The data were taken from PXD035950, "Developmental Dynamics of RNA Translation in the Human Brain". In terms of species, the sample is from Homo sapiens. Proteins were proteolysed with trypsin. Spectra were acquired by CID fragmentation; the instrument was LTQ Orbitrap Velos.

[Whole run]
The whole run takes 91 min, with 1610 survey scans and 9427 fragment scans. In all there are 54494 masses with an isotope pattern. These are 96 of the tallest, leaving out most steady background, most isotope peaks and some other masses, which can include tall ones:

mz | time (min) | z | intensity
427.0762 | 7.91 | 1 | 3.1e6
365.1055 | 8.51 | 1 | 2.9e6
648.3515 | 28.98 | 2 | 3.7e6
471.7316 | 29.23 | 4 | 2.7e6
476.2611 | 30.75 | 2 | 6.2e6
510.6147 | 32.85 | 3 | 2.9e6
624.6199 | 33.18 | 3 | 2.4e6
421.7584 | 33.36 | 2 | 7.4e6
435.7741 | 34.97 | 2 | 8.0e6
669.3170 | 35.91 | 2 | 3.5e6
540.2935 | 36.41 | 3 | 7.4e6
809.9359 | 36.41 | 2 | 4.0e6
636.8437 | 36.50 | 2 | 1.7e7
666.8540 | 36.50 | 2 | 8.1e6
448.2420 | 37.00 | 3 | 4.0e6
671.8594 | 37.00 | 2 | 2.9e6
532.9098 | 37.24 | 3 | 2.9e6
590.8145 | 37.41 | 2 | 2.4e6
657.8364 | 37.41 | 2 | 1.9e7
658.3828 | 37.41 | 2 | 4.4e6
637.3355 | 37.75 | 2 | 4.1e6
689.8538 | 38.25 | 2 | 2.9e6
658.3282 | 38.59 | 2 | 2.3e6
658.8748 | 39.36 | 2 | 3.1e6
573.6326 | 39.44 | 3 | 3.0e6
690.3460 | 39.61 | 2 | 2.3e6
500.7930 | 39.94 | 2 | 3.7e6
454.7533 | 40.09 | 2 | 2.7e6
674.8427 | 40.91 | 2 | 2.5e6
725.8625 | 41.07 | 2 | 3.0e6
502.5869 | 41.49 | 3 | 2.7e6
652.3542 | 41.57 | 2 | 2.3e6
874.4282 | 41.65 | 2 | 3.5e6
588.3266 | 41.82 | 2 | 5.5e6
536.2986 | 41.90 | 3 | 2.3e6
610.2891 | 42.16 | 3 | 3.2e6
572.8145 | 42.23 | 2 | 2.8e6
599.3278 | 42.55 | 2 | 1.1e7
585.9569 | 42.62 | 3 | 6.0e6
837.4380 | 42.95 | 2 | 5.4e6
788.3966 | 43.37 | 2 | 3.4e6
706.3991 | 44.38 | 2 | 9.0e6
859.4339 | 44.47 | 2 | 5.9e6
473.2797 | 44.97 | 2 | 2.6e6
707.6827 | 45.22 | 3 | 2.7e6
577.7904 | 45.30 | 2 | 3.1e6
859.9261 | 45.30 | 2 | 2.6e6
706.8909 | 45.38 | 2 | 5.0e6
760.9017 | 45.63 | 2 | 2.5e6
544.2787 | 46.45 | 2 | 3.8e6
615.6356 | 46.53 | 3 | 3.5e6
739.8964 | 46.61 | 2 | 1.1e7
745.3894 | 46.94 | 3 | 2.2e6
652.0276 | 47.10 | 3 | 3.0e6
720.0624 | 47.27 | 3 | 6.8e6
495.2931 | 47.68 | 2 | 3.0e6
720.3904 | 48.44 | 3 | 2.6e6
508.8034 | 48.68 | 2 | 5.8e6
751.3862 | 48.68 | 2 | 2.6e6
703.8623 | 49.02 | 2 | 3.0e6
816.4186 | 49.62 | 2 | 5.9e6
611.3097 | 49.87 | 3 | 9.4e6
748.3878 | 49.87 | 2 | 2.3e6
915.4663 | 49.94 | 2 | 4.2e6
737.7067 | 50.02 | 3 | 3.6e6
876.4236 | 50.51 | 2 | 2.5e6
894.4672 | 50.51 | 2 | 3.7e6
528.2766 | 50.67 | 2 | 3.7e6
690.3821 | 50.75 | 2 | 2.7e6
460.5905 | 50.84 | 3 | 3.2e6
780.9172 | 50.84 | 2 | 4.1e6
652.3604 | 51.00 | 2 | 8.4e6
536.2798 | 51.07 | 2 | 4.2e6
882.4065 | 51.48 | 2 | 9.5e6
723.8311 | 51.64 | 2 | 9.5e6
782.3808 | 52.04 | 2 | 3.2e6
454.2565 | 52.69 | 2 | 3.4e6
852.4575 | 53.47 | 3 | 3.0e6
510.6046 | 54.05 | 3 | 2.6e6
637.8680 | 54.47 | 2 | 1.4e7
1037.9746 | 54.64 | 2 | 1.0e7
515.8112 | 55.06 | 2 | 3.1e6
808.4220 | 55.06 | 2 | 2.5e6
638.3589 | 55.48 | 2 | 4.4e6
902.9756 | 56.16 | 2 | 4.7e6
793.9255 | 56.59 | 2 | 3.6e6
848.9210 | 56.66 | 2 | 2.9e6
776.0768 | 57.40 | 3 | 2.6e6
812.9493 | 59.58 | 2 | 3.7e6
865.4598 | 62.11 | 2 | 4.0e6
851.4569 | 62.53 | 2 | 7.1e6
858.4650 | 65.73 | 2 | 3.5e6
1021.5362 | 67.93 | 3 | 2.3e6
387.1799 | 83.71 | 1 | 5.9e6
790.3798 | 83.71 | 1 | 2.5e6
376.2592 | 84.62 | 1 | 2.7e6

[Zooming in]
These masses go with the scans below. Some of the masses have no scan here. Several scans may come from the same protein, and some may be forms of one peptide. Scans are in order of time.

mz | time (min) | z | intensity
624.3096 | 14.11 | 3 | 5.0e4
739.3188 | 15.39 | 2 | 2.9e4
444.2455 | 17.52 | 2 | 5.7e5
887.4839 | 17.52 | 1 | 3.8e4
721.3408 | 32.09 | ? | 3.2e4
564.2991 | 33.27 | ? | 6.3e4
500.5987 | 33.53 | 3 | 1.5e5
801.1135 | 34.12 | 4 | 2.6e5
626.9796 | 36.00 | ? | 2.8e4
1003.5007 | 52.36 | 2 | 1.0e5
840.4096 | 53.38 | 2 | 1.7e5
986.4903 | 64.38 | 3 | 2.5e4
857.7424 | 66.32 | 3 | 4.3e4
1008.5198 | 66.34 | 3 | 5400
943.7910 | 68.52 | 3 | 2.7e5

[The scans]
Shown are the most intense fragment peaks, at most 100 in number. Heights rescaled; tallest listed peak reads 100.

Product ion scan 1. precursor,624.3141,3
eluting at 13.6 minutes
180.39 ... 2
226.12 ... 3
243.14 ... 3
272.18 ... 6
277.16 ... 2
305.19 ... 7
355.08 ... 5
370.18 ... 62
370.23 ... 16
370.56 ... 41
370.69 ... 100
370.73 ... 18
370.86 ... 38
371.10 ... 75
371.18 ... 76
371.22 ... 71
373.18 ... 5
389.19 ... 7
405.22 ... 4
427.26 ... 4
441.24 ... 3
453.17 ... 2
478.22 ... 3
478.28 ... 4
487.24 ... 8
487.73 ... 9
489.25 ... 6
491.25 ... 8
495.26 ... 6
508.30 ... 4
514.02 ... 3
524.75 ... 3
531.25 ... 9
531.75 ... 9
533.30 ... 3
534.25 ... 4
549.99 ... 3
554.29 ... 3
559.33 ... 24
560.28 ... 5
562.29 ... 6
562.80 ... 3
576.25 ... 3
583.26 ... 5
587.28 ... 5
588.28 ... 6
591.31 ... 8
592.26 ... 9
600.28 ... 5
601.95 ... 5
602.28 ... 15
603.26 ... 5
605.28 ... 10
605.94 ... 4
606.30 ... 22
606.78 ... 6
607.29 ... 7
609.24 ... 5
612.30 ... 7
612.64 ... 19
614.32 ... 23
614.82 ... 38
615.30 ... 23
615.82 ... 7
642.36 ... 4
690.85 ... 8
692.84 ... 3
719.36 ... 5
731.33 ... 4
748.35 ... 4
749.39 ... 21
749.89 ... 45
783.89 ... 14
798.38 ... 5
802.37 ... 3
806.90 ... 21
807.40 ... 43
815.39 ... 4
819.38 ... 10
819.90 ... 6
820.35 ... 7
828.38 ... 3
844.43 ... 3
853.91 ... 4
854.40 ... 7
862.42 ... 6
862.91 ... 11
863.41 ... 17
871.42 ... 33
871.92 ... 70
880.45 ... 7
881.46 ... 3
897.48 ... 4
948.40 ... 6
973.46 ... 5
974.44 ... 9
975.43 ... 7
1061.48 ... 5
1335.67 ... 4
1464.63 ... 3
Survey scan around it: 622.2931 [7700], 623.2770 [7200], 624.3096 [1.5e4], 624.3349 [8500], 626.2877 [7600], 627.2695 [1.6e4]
What it could be:
1. KEDLRPSAPQ[Deamidated]QEGEASK [0.95]
Source protein: Gamma-synuclein (SNCG, O76070)
Fragment assignments:
y3	305.19
b3	373.18
b7-17^2	405.22
y9^2	487.73
y5	491.25
b10^2	562.29
y6-18	602.28
y6-17	603.26
y12-17^2	606.78
y12^2	615.30
b5	642.36
b12^2	690.85
b13^2	719.36
y7-17	731.33
y7	748.35
y14^2	749.89
b14^2	783.89
y15-18^2	798.38
y15^2	807.40
b16-18^2	853.91
b16-17^2	854.40
b16^2	862.91
y16-17^2	863.41
y16^2	871.92
b8-17	880.45
b8	897.48
y9	974.44

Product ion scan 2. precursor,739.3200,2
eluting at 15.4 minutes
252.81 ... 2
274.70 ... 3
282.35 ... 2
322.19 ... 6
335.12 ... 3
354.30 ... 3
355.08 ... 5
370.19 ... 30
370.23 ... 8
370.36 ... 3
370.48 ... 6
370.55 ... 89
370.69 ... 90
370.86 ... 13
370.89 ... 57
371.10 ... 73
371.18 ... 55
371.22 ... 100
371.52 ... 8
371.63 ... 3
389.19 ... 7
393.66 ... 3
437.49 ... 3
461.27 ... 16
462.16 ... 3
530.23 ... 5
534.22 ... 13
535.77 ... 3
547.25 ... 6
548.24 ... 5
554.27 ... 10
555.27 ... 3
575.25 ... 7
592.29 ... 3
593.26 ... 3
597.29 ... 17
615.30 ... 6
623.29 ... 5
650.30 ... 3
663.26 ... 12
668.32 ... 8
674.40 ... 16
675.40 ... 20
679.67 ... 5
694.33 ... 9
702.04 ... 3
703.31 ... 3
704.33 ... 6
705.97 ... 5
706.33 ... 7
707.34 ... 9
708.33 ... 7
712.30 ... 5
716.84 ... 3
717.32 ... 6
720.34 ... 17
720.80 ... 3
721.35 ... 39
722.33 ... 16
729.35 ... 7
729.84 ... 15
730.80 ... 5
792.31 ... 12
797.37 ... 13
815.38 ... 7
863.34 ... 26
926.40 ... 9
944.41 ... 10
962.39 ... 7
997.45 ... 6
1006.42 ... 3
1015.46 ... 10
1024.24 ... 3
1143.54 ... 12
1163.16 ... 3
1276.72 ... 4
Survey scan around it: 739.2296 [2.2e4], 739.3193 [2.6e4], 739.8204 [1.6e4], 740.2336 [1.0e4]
What it could be:
1. EKEEVAEEAQSGGD [0.99]
Source protein: Gamma-synuclein (SNCG, O76070)
Fragment assignments:
y4	335.12
y6	534.22
b5-18	597.29
b5	615.30
y7	663.26
b6-18	668.32
parent-17^2	730.80
y8	792.31
b7-18	797.37
b7	815.38
y9	863.34
b8-18	926.40
b8	944.41
y10	962.39
b9-18	997.45
b9	1015.46

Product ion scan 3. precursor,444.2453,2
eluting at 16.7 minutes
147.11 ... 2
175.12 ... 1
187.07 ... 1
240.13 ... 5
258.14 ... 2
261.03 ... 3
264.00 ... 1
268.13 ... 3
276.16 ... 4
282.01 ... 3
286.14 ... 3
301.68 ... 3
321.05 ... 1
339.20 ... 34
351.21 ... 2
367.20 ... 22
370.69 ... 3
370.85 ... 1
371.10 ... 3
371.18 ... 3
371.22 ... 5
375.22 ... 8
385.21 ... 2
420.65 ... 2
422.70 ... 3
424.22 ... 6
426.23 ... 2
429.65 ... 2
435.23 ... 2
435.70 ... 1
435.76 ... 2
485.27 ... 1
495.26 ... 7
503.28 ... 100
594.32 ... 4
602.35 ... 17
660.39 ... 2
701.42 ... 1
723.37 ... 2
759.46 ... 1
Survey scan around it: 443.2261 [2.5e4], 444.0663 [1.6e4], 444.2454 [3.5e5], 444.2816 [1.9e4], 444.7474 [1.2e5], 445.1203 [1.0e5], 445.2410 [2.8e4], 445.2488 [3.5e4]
What it could be:
1. EGVVGAVEK [0.99]
Source protein: Gamma-synuclein (SNCG, O76070)
Fragment assignments:
y1	147.11
b2	187.07
a3	258.14
b3-18	268.13
y2	276.16
b3	286.14
y6^2	301.68
y7^2	351.21
b4-18	367.20
y3	375.22
b4	385.21
b5-18	424.22
y5-18	485.27
b6-18	495.26
y5	503.28
b7-18	594.32
y6	602.35
y7	701.42
b8-18	723.37

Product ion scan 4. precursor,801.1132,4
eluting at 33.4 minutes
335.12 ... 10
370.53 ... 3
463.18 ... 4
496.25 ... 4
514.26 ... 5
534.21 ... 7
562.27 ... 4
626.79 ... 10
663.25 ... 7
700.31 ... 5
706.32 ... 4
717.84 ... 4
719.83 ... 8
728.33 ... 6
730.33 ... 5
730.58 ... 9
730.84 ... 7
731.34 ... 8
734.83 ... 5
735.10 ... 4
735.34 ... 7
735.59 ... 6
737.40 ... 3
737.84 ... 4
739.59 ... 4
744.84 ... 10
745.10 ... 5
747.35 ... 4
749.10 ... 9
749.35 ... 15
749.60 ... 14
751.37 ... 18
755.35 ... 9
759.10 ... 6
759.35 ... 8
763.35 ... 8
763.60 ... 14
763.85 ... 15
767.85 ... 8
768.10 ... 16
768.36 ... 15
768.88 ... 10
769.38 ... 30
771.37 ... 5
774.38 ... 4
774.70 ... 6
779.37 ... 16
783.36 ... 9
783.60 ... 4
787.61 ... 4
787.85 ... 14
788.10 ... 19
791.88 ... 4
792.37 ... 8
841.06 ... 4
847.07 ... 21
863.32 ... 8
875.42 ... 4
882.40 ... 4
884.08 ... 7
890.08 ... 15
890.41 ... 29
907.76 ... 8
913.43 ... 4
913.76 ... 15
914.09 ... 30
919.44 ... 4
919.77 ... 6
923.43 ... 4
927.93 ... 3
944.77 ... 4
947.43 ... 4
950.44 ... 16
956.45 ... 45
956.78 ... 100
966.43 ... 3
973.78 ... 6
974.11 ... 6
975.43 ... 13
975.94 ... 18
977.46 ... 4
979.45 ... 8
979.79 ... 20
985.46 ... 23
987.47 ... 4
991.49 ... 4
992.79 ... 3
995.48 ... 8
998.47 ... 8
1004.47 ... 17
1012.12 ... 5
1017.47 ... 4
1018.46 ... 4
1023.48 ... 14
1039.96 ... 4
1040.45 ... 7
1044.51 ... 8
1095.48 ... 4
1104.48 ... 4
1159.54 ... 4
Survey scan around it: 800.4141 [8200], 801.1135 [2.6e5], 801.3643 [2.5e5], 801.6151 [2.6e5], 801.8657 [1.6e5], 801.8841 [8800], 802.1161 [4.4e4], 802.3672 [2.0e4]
Against scan 2, the neutral mass is about 1723.80 Da heavier. The peaks in common include that scan's y4, y6 and y7.
What it could be:
1. EDLRPSAPQ[Deamidated]QEGEASKEKEEVAEEAQSGGD [0.80]
2. EDLRPSAPQQ[Deamidated]EGEASKEKEEVAEEAQSGGD [0.15]
Source protein: Gamma-synuclein (SNCG, O76070)
Fragment assignments, assuming the first:
y4	335.12
y5	463.18
b4-18	496.25
b4	514.26
y6	534.21
b10^2	562.27
b11^2	626.79
y7	663.25
b13^2	719.83
b20^3	747.35
b7-18	751.37
b14^2	755.35
b7	769.38
b23^3	847.07
y17^2	882.40
b24^3	890.08
b24^3+i	890.41
b25^3	913.76
b25^3+i	914.09
b26^3	956.45
b26^3+i	956.78
y19-18^2	966.43
y19^2	975.43
y19^2+i	975.94
b9-18	977.46
b27^3	985.46
b18^2	991.49
b9	995.48
b28^3	1004.47
b29^3	1023.48
y20^2	1039.96
y20^2+i	1040.45
y21-17^2	1095.48

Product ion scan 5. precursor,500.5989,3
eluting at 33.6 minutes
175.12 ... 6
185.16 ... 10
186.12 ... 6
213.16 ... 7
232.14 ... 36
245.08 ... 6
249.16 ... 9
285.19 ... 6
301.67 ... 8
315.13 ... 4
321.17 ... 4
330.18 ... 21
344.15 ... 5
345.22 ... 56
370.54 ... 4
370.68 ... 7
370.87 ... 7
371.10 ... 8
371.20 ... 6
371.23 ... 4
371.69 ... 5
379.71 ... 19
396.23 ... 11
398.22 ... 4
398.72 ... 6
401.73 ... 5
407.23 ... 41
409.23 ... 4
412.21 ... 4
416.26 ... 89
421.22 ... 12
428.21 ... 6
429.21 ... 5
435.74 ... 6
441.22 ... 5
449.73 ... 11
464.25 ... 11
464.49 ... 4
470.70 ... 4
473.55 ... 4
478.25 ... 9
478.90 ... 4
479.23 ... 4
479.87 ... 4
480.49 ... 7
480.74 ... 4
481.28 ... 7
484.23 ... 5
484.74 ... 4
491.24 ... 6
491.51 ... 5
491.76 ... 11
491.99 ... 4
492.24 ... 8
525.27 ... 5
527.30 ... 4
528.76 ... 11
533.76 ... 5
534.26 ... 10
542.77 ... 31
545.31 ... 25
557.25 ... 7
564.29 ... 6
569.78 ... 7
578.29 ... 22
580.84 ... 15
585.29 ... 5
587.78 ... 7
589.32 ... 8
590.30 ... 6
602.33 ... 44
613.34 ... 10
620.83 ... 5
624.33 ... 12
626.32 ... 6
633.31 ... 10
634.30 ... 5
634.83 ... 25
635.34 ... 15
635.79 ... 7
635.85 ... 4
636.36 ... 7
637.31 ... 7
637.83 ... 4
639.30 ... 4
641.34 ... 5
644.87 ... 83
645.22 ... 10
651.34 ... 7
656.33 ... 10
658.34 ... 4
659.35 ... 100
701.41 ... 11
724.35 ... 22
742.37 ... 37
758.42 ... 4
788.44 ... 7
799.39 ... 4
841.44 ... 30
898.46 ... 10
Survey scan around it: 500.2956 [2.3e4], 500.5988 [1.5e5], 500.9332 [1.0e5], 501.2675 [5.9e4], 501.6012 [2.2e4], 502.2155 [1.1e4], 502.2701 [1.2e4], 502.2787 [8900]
What it could be: unassigned

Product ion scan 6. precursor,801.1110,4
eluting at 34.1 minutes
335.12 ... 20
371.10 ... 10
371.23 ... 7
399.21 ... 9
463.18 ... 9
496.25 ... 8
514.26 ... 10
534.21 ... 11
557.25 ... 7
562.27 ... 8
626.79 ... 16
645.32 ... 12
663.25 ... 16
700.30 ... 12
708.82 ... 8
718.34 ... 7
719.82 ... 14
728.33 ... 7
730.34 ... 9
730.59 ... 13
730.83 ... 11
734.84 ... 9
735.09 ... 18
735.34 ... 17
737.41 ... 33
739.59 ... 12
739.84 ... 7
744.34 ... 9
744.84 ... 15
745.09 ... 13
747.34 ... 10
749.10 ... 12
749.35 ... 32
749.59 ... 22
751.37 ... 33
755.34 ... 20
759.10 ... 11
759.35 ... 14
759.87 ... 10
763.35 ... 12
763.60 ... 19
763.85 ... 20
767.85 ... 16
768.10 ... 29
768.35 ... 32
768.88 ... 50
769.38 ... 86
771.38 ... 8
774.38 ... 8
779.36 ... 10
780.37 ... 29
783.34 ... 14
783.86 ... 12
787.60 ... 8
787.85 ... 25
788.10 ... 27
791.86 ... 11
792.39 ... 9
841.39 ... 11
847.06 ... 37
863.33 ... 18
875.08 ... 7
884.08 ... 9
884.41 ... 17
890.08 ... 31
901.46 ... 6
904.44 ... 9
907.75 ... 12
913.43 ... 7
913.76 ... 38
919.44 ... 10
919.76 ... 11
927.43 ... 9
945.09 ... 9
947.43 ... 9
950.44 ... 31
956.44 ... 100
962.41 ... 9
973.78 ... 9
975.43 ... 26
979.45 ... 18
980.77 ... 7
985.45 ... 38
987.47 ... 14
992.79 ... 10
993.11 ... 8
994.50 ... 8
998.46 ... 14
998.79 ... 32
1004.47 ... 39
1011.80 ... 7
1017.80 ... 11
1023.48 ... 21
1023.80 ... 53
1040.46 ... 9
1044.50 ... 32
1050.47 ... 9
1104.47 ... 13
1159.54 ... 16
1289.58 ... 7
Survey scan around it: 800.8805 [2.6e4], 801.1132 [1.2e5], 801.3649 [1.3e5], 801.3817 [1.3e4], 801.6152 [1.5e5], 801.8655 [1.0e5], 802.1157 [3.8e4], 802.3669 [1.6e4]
Relative to scan 2, the neutral mass is about 1723.79 Da heavier. Shared peaks include scan 2's y4, y6, y7 and y10.
What it could be:
1. EDLRPSAPQQ[Deamidated]EGEASKEKEEVAEEAQSGGD [0.95]
Source protein: Gamma-synuclein (SNCG, O76070)
Fragment assignments:
y4	335.12
y5	463.18
b4-18	496.25
b4	514.26
y6	534.21
b10^2	562.27
b11^2	626.79
y7	663.25
b13^2	719.82
b20^3	747.34
b7-18	751.37
b14^2	755.34
b7	769.38
b21^3	780.37
b23^3	847.06
b24^3	890.08
b25^3	913.76
b17^2	927.43
b26^3	956.44
y10	962.41
y19^2	975.43
b27^3	985.45
b9	994.50
b28^3	1004.47
b29^3	1023.48
b29^3+i	1023.80
y21^2	1104.47

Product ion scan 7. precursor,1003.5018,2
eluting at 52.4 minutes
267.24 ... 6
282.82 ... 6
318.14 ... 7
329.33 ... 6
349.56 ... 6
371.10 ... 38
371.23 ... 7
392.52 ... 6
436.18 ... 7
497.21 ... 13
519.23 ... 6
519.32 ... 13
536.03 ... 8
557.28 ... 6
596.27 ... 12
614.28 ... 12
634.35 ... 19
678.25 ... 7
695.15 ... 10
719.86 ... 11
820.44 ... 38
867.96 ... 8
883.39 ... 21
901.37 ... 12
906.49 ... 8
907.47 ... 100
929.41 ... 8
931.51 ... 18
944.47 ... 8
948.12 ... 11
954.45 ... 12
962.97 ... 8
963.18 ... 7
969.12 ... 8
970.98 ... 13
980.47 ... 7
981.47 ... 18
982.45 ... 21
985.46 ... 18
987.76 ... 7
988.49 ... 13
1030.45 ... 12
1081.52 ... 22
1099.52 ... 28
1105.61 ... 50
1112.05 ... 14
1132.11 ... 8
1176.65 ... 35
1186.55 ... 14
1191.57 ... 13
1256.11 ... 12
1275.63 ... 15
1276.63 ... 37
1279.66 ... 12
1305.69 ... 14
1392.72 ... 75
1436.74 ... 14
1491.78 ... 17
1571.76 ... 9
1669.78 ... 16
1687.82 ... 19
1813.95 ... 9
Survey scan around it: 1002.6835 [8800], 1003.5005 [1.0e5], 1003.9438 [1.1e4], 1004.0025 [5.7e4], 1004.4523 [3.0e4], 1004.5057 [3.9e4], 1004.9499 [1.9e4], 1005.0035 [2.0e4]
What it could be:
1. EQ[Deamidated]ANAVSEAVVSSVN[Deamidated]TVATK [0.55]
2. EQAN[Deamidated]AVSEAVVSSVN[Deamidated]TVATK [0.40]
Source protein: Gamma-synuclein (SNCG, O76070)
Fragment assignments, assuming the first:
b5-18	497.21
y5	519.32
b6-18	596.27
b6	614.28
y6	634.35
y8	820.44
b9-18	883.39
y9	907.47
b10-18	982.45
b11-18	1081.52
b11	1099.52
y11	1105.61
y12	1176.65
b12	1186.55
y13	1305.69
y14	1392.72
y15	1491.78
b17-18	1669.78
b17	1687.82

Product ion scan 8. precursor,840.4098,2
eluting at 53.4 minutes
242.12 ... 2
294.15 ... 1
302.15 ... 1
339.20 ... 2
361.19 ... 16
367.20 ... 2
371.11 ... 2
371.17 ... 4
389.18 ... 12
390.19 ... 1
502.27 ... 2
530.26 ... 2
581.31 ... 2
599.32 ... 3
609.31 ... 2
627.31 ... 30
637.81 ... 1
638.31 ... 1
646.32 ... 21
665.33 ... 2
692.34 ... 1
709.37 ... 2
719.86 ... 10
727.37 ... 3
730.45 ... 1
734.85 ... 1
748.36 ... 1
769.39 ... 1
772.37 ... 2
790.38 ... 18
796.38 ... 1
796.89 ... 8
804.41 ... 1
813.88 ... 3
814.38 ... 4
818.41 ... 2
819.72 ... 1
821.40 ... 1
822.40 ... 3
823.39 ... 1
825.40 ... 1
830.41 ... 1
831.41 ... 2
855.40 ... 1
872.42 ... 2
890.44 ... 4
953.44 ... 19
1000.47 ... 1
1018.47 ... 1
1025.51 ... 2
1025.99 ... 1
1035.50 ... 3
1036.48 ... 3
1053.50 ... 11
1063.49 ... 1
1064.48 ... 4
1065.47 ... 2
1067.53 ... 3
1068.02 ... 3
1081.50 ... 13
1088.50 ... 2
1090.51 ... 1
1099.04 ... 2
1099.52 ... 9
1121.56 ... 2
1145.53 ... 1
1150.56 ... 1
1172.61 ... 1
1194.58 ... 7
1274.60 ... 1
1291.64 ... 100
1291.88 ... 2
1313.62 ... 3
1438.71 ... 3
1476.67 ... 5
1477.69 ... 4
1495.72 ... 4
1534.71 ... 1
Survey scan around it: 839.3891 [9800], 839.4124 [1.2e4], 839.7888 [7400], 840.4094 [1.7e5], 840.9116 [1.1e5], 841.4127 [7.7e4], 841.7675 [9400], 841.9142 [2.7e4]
What it could be:
1. SPGFPLQYYPYYGK [0.99]
Source protein: Sodium/potassium-transporting ATPase subunit beta-1 (ATP1B1, P05026)
Fragment assignments:
int(PLQ)	339.20
a4	361.19
y3	367.20
b4-18	371.17
b4	389.18
y4	530.26
b6-18	581.31
b6	599.32
y5	627.31
y10-17^2	637.81
y10-17^2+i	638.31
y10^2	646.32
int(PLQYY)	665.33
b7-18	709.37
y11^2	719.86
b7	727.37
y12^2	748.36
y6	790.38
y13^2	796.89
parent-18^2	831.41
b8-18	872.42
b8	890.44
y7	953.44
a9	1025.51
b9-18	1035.50
b9-17	1036.48
b9	1053.50
y8-17	1064.48
y8	1081.50
b10	1150.56
y9	1194.58
y10-17	1274.60
y10	1291.64
b11	1313.62
y11	1438.71
b12	1476.67
y12	1495.72

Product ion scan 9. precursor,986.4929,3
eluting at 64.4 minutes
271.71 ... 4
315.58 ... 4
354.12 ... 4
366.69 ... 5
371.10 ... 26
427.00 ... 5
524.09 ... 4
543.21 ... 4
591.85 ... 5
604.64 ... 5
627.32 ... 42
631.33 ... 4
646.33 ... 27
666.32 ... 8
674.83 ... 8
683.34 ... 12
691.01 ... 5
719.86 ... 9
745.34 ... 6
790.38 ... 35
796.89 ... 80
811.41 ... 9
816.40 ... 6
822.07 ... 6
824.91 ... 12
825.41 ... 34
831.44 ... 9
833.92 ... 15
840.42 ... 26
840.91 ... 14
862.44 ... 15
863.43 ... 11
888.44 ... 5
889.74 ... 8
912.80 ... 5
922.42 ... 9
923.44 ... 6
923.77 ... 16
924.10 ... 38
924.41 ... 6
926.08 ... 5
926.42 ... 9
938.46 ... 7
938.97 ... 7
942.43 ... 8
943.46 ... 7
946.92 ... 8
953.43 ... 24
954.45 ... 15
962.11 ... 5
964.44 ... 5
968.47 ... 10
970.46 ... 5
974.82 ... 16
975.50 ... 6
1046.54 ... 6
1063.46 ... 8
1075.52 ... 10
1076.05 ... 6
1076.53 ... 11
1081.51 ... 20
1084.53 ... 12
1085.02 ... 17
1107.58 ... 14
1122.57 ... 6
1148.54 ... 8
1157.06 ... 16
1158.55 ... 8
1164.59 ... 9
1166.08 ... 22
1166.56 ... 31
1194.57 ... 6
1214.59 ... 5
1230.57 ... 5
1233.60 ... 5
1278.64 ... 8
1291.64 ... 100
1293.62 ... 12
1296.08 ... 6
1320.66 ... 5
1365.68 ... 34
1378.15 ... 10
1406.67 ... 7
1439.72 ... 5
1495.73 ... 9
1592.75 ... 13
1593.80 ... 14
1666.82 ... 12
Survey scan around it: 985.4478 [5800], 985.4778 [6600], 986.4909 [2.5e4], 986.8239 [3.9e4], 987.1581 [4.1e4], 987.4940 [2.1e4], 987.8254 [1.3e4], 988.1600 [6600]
Relative to scan 8, this peptide measures about 1277.65 Da heavier. Shared peaks include that scan's y7, y8, y9, y10, y10^2, y11^2, y12 and y13^2. Moved by the same mass: scan 8's b4 to 1666.82 (b16 here).
What it could be:
1. KVGNVEYFGLGNSPGFPLQYYPYYGK [0.99]
Source protein: Sodium/potassium-transporting ATPase subunit beta-1 (ATP1B1, P05026)
Fragment assignments:
y5	627.32
b12-17^2	631.33
y10^2	646.33
b13-17^2	674.83
b13^2	683.34
y11^2	719.86
y6	790.38
y13^2	796.89
b16-18^2	824.91
b16-17^2	825.41
b16^2	833.92
y14^2	840.42
y15-18^2	888.44
b18^2	938.97
y7	953.43
b20-18^2	1075.52
b20-17^2	1076.05
y8	1081.51
b20^2	1084.53
b20^2+i	1085.02
b10	1107.58
b21-18^2	1157.06
b11	1164.59
b21^2	1166.08
y9	1194.57
b22^2	1214.59
y21^2	1230.57
b12	1278.64
y10	1291.64
b13	1365.68
y25-17^2	1406.67
y12	1495.73
b16	1666.82

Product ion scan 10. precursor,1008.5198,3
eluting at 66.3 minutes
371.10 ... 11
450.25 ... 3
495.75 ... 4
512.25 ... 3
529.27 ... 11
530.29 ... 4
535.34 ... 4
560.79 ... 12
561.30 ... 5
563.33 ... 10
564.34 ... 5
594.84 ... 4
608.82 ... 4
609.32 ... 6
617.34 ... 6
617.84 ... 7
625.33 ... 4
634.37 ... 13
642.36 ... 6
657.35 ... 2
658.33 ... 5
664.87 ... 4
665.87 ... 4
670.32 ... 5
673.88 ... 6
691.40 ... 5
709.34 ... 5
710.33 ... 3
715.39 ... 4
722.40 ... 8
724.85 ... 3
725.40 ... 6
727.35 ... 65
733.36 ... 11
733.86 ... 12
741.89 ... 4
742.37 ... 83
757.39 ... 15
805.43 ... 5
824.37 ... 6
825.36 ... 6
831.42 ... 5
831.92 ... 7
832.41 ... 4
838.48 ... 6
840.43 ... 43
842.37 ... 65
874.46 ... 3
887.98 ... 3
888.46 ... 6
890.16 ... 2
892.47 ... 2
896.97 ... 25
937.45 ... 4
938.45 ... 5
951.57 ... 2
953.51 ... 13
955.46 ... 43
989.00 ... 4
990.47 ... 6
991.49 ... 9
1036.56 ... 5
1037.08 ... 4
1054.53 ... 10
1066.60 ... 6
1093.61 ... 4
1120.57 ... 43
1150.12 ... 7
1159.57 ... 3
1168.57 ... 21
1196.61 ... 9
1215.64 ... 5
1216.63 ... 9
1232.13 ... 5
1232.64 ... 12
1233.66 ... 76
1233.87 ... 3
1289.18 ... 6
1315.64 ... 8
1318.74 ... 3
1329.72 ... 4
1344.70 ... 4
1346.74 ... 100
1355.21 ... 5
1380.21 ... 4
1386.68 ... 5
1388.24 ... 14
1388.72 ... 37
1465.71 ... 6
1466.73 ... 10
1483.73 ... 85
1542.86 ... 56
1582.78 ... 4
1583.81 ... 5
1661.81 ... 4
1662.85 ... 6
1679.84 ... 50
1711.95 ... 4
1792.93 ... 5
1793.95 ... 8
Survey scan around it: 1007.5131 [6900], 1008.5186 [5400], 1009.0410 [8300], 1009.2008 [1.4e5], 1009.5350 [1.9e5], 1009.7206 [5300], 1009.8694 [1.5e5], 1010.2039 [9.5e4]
What it could be:
1. HIADLAGN[Deamidated]PDLILPVPAFNVIN[Deamidated]GGSHAGNK [0.70]
2. another sequence or form [0.30]
Source protein: Beta-enolase (ENO3, P13929), if the peptide is right
Fragment assignments:
int(PAFNV)	529.27
int(PAFNVI)	642.36
y7	670.32
y8-18	709.34
y8	727.35
y15-18^2	733.36
y15-17^2	733.86
y15^2	742.37
y9-18	824.37
y17-18^2	831.42
y17-17^2	831.92
y17^2	840.43
y9	842.37
y18-17^2	888.46
y18^2	896.97
y10-18	937.45
y19^2	953.51
y10	955.46
y11	1054.53
y12	1168.57
y13	1315.64
y14	1386.68
y15-18	1465.71
y15-18+i	1466.73
y15	1483.73
y16	1582.78
y17	1679.84
y18	1792.93
y18+i	1793.95

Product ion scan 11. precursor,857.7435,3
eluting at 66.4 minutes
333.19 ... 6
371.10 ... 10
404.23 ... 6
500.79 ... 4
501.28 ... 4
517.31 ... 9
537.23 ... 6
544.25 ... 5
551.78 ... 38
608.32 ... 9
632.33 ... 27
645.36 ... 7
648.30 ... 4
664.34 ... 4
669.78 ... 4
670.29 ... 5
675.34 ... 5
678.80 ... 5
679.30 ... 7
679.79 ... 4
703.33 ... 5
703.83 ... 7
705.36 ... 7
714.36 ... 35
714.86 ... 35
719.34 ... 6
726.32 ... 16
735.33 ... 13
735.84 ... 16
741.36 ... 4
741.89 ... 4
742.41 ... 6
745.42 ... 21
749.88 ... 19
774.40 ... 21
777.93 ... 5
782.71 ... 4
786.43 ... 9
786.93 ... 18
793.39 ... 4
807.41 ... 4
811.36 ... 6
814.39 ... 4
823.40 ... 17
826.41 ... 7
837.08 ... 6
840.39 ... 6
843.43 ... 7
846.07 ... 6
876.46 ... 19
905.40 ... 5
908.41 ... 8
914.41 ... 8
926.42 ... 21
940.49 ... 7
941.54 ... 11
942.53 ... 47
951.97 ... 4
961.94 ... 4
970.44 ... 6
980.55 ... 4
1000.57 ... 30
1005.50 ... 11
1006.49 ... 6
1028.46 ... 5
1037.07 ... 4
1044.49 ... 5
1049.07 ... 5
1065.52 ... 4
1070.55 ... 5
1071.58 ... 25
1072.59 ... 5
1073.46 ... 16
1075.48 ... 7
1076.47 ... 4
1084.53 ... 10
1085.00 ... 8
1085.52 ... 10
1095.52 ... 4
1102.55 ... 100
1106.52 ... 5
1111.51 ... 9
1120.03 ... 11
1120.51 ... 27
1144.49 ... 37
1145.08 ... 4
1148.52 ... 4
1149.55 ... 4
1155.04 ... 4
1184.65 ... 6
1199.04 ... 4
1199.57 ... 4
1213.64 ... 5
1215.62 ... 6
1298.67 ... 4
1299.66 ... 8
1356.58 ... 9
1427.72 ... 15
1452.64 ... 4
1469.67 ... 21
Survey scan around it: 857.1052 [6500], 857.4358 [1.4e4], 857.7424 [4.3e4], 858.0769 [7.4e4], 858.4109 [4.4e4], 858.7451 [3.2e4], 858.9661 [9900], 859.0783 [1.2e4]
What it could be:
1. DFYKN[Deamidated]GTVM[Oxidation]APDLPEMLDLAGTR [0.90]
Source protein: Microtubule-associated protein 2 (MAP2, P11137)
Fragment assignments:
y3	333.19
y4	404.23
y5	517.31
b9^2	537.23
y10^2	551.78
y11^2	608.32
y6	632.33
b12-18^2	669.78
b12-17^2	670.29
b12^2	678.80
b12^2+i	679.30
y13-18^2	705.36
y13^2	714.36
y13^2+i	714.86
b13-18^2	726.32
b13^2	735.33
b13^2+i	735.84
y14-17^2	741.36
y7	745.42
y14^2	749.88
y15-18^2	814.39
y15^2	823.40
y8	876.46
b16-17^2	905.40
b8-18	908.41
b8	926.42
y18^2	951.97
b17-17^2	961.94
b17^2	970.44
y9	1005.50
b9	1073.46
b19-18^2	1075.48
y10-18	1084.53
y10-17	1085.52
y10	1102.55
b20-17^2	1111.51
b20^2	1120.03
b10	1144.49
b21^2	1148.52
y21^2	1155.04
b22^2	1199.04
y11	1215.62
b12	1356.58
y13	1427.72
b13-17	1452.64
b13	1469.67

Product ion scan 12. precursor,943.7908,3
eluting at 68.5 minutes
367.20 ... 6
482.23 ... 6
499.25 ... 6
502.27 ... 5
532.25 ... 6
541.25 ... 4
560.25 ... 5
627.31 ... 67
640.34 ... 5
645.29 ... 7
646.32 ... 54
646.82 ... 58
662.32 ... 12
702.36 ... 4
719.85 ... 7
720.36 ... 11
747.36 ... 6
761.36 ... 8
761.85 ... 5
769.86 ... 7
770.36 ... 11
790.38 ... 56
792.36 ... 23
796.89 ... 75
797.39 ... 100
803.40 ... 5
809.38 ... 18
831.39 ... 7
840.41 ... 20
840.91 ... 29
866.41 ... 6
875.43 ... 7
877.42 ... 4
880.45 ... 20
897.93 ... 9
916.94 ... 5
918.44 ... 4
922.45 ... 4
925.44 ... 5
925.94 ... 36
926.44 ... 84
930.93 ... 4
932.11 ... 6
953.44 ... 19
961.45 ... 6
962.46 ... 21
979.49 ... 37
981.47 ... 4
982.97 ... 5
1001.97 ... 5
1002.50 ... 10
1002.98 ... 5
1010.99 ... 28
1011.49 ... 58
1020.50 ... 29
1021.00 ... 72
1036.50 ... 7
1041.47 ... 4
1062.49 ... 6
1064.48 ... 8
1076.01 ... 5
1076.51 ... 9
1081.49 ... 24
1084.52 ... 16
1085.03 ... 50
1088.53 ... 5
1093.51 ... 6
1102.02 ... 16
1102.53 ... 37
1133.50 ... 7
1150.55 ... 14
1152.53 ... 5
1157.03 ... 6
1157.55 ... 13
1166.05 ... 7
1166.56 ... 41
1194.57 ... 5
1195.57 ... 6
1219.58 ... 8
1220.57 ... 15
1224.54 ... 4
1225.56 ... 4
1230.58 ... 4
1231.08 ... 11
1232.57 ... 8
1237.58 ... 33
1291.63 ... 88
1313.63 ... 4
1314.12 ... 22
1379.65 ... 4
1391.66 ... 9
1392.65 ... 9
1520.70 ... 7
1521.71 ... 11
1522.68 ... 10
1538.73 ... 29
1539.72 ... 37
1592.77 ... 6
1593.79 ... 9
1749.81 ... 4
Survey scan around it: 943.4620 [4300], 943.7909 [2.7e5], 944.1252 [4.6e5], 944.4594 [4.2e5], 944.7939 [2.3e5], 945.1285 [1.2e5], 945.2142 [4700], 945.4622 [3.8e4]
Relative to scan 9, this peptide measures about 128.11 Da lighter. Recurring here: that scan's y8, y9, y10, y10^2, y11^2, y13^2, y14^2 and y21^2. Shifted by that mass: that scan's b10 to 979.49 (b9 here), b11 to 1036.50 (b10 here), b12 to 1150.55 (b11 here), b13 to 1237.58 (b12 here), b16 to 1538.73 (b15 here).
What it could be:
1. VGNVEYFGLGNSPGFPLQYYPYYGK [0.99]
Source protein: Sodium/potassium-transporting ATPase subunit beta-1 (ATP1B1, P05026)
Fragment assignments:
y3	367.20
b5-17	482.23
b5	499.25
y8^2	541.25
y5	627.31
int(PGFPLQ)	640.34
b6-17	645.29
y10^2	646.32
y10^2+i	646.82
b6	662.32
y11^2	719.85
y11^2+i	720.36
y6	790.38
b7-17	792.36
y13^2	796.89
y13^2+i	797.39
b7	809.38
y14-18^2	831.39
y14^2	840.41
y14^2+i	840.91
b8	866.41
y16-18^2	916.94
y16^2	925.94
y7	953.44
b9-17	962.46
b9	979.49
y18^2	1010.99
y18^2+i	1011.49
b10	1036.50
y8-17	1064.48
y19-17^2	1076.01
y19-17^2+i	1076.51
y8	1081.49
y19^2	1084.52
b11	1150.55
y20-17^2	1157.55
y20^2	1166.05
y9	1194.57
y9+i	1195.57
b12-18	1219.58
b12-17	1220.57
y21^2	1230.58
y21^2+i	1231.08
b12	1237.58
y10	1291.63
b14	1391.66
b14+i	1392.65
b15-18	1520.70
b15-17	1521.71
b15	1538.73
b15+i	1539.72
y13	1592.77

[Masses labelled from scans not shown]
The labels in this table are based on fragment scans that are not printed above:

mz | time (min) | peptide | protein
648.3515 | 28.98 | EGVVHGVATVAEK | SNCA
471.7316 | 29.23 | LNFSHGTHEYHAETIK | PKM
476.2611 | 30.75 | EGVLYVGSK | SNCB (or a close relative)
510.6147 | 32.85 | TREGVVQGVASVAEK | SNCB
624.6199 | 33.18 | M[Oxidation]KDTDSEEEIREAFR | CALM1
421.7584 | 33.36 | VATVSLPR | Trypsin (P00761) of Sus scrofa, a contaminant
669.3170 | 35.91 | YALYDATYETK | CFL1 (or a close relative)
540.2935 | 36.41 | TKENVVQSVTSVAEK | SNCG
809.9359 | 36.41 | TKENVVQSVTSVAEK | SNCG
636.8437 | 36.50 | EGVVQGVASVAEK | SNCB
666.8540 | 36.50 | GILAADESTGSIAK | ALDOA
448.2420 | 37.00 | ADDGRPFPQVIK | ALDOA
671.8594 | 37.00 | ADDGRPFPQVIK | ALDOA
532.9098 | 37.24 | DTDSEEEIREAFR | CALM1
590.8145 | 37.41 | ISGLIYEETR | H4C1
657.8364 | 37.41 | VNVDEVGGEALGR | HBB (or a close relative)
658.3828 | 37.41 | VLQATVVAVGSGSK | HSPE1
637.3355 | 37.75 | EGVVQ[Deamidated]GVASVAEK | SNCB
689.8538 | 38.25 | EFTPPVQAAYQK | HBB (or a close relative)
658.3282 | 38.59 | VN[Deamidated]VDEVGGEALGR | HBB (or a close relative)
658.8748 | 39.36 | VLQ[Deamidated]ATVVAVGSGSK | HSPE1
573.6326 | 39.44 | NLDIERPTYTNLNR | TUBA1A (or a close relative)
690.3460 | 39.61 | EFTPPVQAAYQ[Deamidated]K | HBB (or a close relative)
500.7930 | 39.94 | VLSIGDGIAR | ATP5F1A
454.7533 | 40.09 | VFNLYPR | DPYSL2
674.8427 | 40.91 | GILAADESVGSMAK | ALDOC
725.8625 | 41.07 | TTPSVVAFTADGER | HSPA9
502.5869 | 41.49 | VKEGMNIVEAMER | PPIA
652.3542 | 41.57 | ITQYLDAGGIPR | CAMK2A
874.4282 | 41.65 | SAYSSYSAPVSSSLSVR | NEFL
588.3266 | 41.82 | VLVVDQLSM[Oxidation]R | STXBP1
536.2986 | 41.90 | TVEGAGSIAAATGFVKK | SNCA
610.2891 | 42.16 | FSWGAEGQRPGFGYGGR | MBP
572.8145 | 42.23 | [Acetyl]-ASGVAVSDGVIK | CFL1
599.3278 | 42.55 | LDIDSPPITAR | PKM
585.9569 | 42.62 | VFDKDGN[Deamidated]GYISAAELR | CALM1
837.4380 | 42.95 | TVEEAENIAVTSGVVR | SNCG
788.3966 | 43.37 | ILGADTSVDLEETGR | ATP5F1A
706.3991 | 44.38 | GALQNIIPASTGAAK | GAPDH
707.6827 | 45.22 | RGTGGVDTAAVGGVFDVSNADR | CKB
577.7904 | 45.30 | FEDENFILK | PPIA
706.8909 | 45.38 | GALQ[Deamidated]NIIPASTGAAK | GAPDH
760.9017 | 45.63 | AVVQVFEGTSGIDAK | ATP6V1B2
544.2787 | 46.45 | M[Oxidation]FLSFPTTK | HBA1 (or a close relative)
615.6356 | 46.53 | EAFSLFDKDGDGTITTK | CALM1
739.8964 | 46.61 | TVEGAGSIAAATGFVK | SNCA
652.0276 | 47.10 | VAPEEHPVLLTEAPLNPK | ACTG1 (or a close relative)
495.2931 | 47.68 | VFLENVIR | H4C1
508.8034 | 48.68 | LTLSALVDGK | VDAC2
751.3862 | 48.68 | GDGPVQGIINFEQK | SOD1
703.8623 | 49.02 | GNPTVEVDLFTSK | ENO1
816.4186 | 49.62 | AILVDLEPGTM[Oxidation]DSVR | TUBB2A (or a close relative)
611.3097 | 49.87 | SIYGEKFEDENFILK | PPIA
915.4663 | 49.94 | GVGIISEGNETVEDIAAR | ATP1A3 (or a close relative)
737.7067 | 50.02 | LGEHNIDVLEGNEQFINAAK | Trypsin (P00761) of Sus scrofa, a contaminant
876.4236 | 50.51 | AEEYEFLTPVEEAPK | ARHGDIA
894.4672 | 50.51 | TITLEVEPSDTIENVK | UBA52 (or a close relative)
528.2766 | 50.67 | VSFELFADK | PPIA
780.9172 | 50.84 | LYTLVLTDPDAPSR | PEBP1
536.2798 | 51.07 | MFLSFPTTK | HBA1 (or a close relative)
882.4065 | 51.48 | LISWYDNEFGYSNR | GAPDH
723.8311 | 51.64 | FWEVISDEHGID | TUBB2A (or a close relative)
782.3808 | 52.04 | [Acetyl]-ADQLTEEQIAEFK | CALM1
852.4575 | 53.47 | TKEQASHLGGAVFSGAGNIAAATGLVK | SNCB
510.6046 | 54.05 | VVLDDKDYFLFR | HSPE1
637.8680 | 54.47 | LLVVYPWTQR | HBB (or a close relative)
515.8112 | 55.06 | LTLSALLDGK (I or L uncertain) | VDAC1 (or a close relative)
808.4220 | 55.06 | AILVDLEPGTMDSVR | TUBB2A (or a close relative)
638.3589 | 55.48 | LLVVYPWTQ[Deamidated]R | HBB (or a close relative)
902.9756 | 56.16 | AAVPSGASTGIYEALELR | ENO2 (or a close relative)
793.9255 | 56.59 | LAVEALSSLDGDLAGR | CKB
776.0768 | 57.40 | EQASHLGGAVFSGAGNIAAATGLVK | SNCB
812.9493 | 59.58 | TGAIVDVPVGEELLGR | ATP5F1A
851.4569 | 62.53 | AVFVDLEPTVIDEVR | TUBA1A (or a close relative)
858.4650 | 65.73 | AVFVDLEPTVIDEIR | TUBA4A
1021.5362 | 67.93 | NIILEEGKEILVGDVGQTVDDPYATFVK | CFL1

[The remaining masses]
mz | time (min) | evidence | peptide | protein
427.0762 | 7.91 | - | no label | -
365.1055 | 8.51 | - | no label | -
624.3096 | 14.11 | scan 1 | KEDLRPSAPQ[Deamidated]QEGEASK | SNCG
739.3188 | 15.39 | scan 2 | EKEEVAEEAQSGGD | SNCG
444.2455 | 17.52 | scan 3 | EGVVGAVEK | SNCG
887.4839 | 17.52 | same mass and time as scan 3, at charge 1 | EGVVGAVEK | SNCG
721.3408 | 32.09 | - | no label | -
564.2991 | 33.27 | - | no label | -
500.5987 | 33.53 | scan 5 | no label | -
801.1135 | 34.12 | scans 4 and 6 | EDLRPSAPQQ[Deamidated]EGEASKEKEEVAEEAQSGGD | SNCG
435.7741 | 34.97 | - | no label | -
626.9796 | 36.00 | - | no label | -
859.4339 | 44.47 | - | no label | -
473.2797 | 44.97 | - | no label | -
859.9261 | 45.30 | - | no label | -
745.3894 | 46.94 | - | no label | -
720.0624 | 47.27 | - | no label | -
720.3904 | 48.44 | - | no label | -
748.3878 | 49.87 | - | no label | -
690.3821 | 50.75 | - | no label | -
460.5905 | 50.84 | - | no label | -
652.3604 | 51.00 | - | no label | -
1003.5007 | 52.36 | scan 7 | EQ[Deamidated]ANAVSEAVVSSVN[Deamidated]TVATK (site uncertain) | SNCG
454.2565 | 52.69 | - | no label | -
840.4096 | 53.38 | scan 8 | SPGFPLQYYPYYGK | ATP1B1
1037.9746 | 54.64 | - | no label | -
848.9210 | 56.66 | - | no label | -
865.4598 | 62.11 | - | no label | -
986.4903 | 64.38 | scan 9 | KVGNVEYFGLGNSPGFPLQYYPYYGK | ATP1B1
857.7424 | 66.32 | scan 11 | DFYKN[Deamidated]GTVM[Oxidation]APDLPEMLDLAGTR | MAP2
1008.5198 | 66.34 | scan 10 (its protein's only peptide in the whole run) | HIADLAGN[Deamidated]PDLILPVPAFNVIN[Deamidated]GGSHAGNK (uncertain) | ENO3, if the peptide is right (rests on one peptide)
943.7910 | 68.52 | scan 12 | VGNVEYFGLGNSPGFPLQYYPYYGK | ATP1B1
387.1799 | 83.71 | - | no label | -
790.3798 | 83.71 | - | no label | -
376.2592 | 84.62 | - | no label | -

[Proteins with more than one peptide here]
- Scans 1, 2, 3, 4, 6 and 7: 5 peptides of Gamma-synuclein (SNCG, O76070). These scans cover residues 13-21, 61-80 and 97-127 of its 127 residues.
- Scans 8, 9 and 12: 3 peptides of Sodium/potassium-transporting ATPase subunit beta-1 (ATP1B1, P05026). These scans cover residues 223-248 of its 303 residues.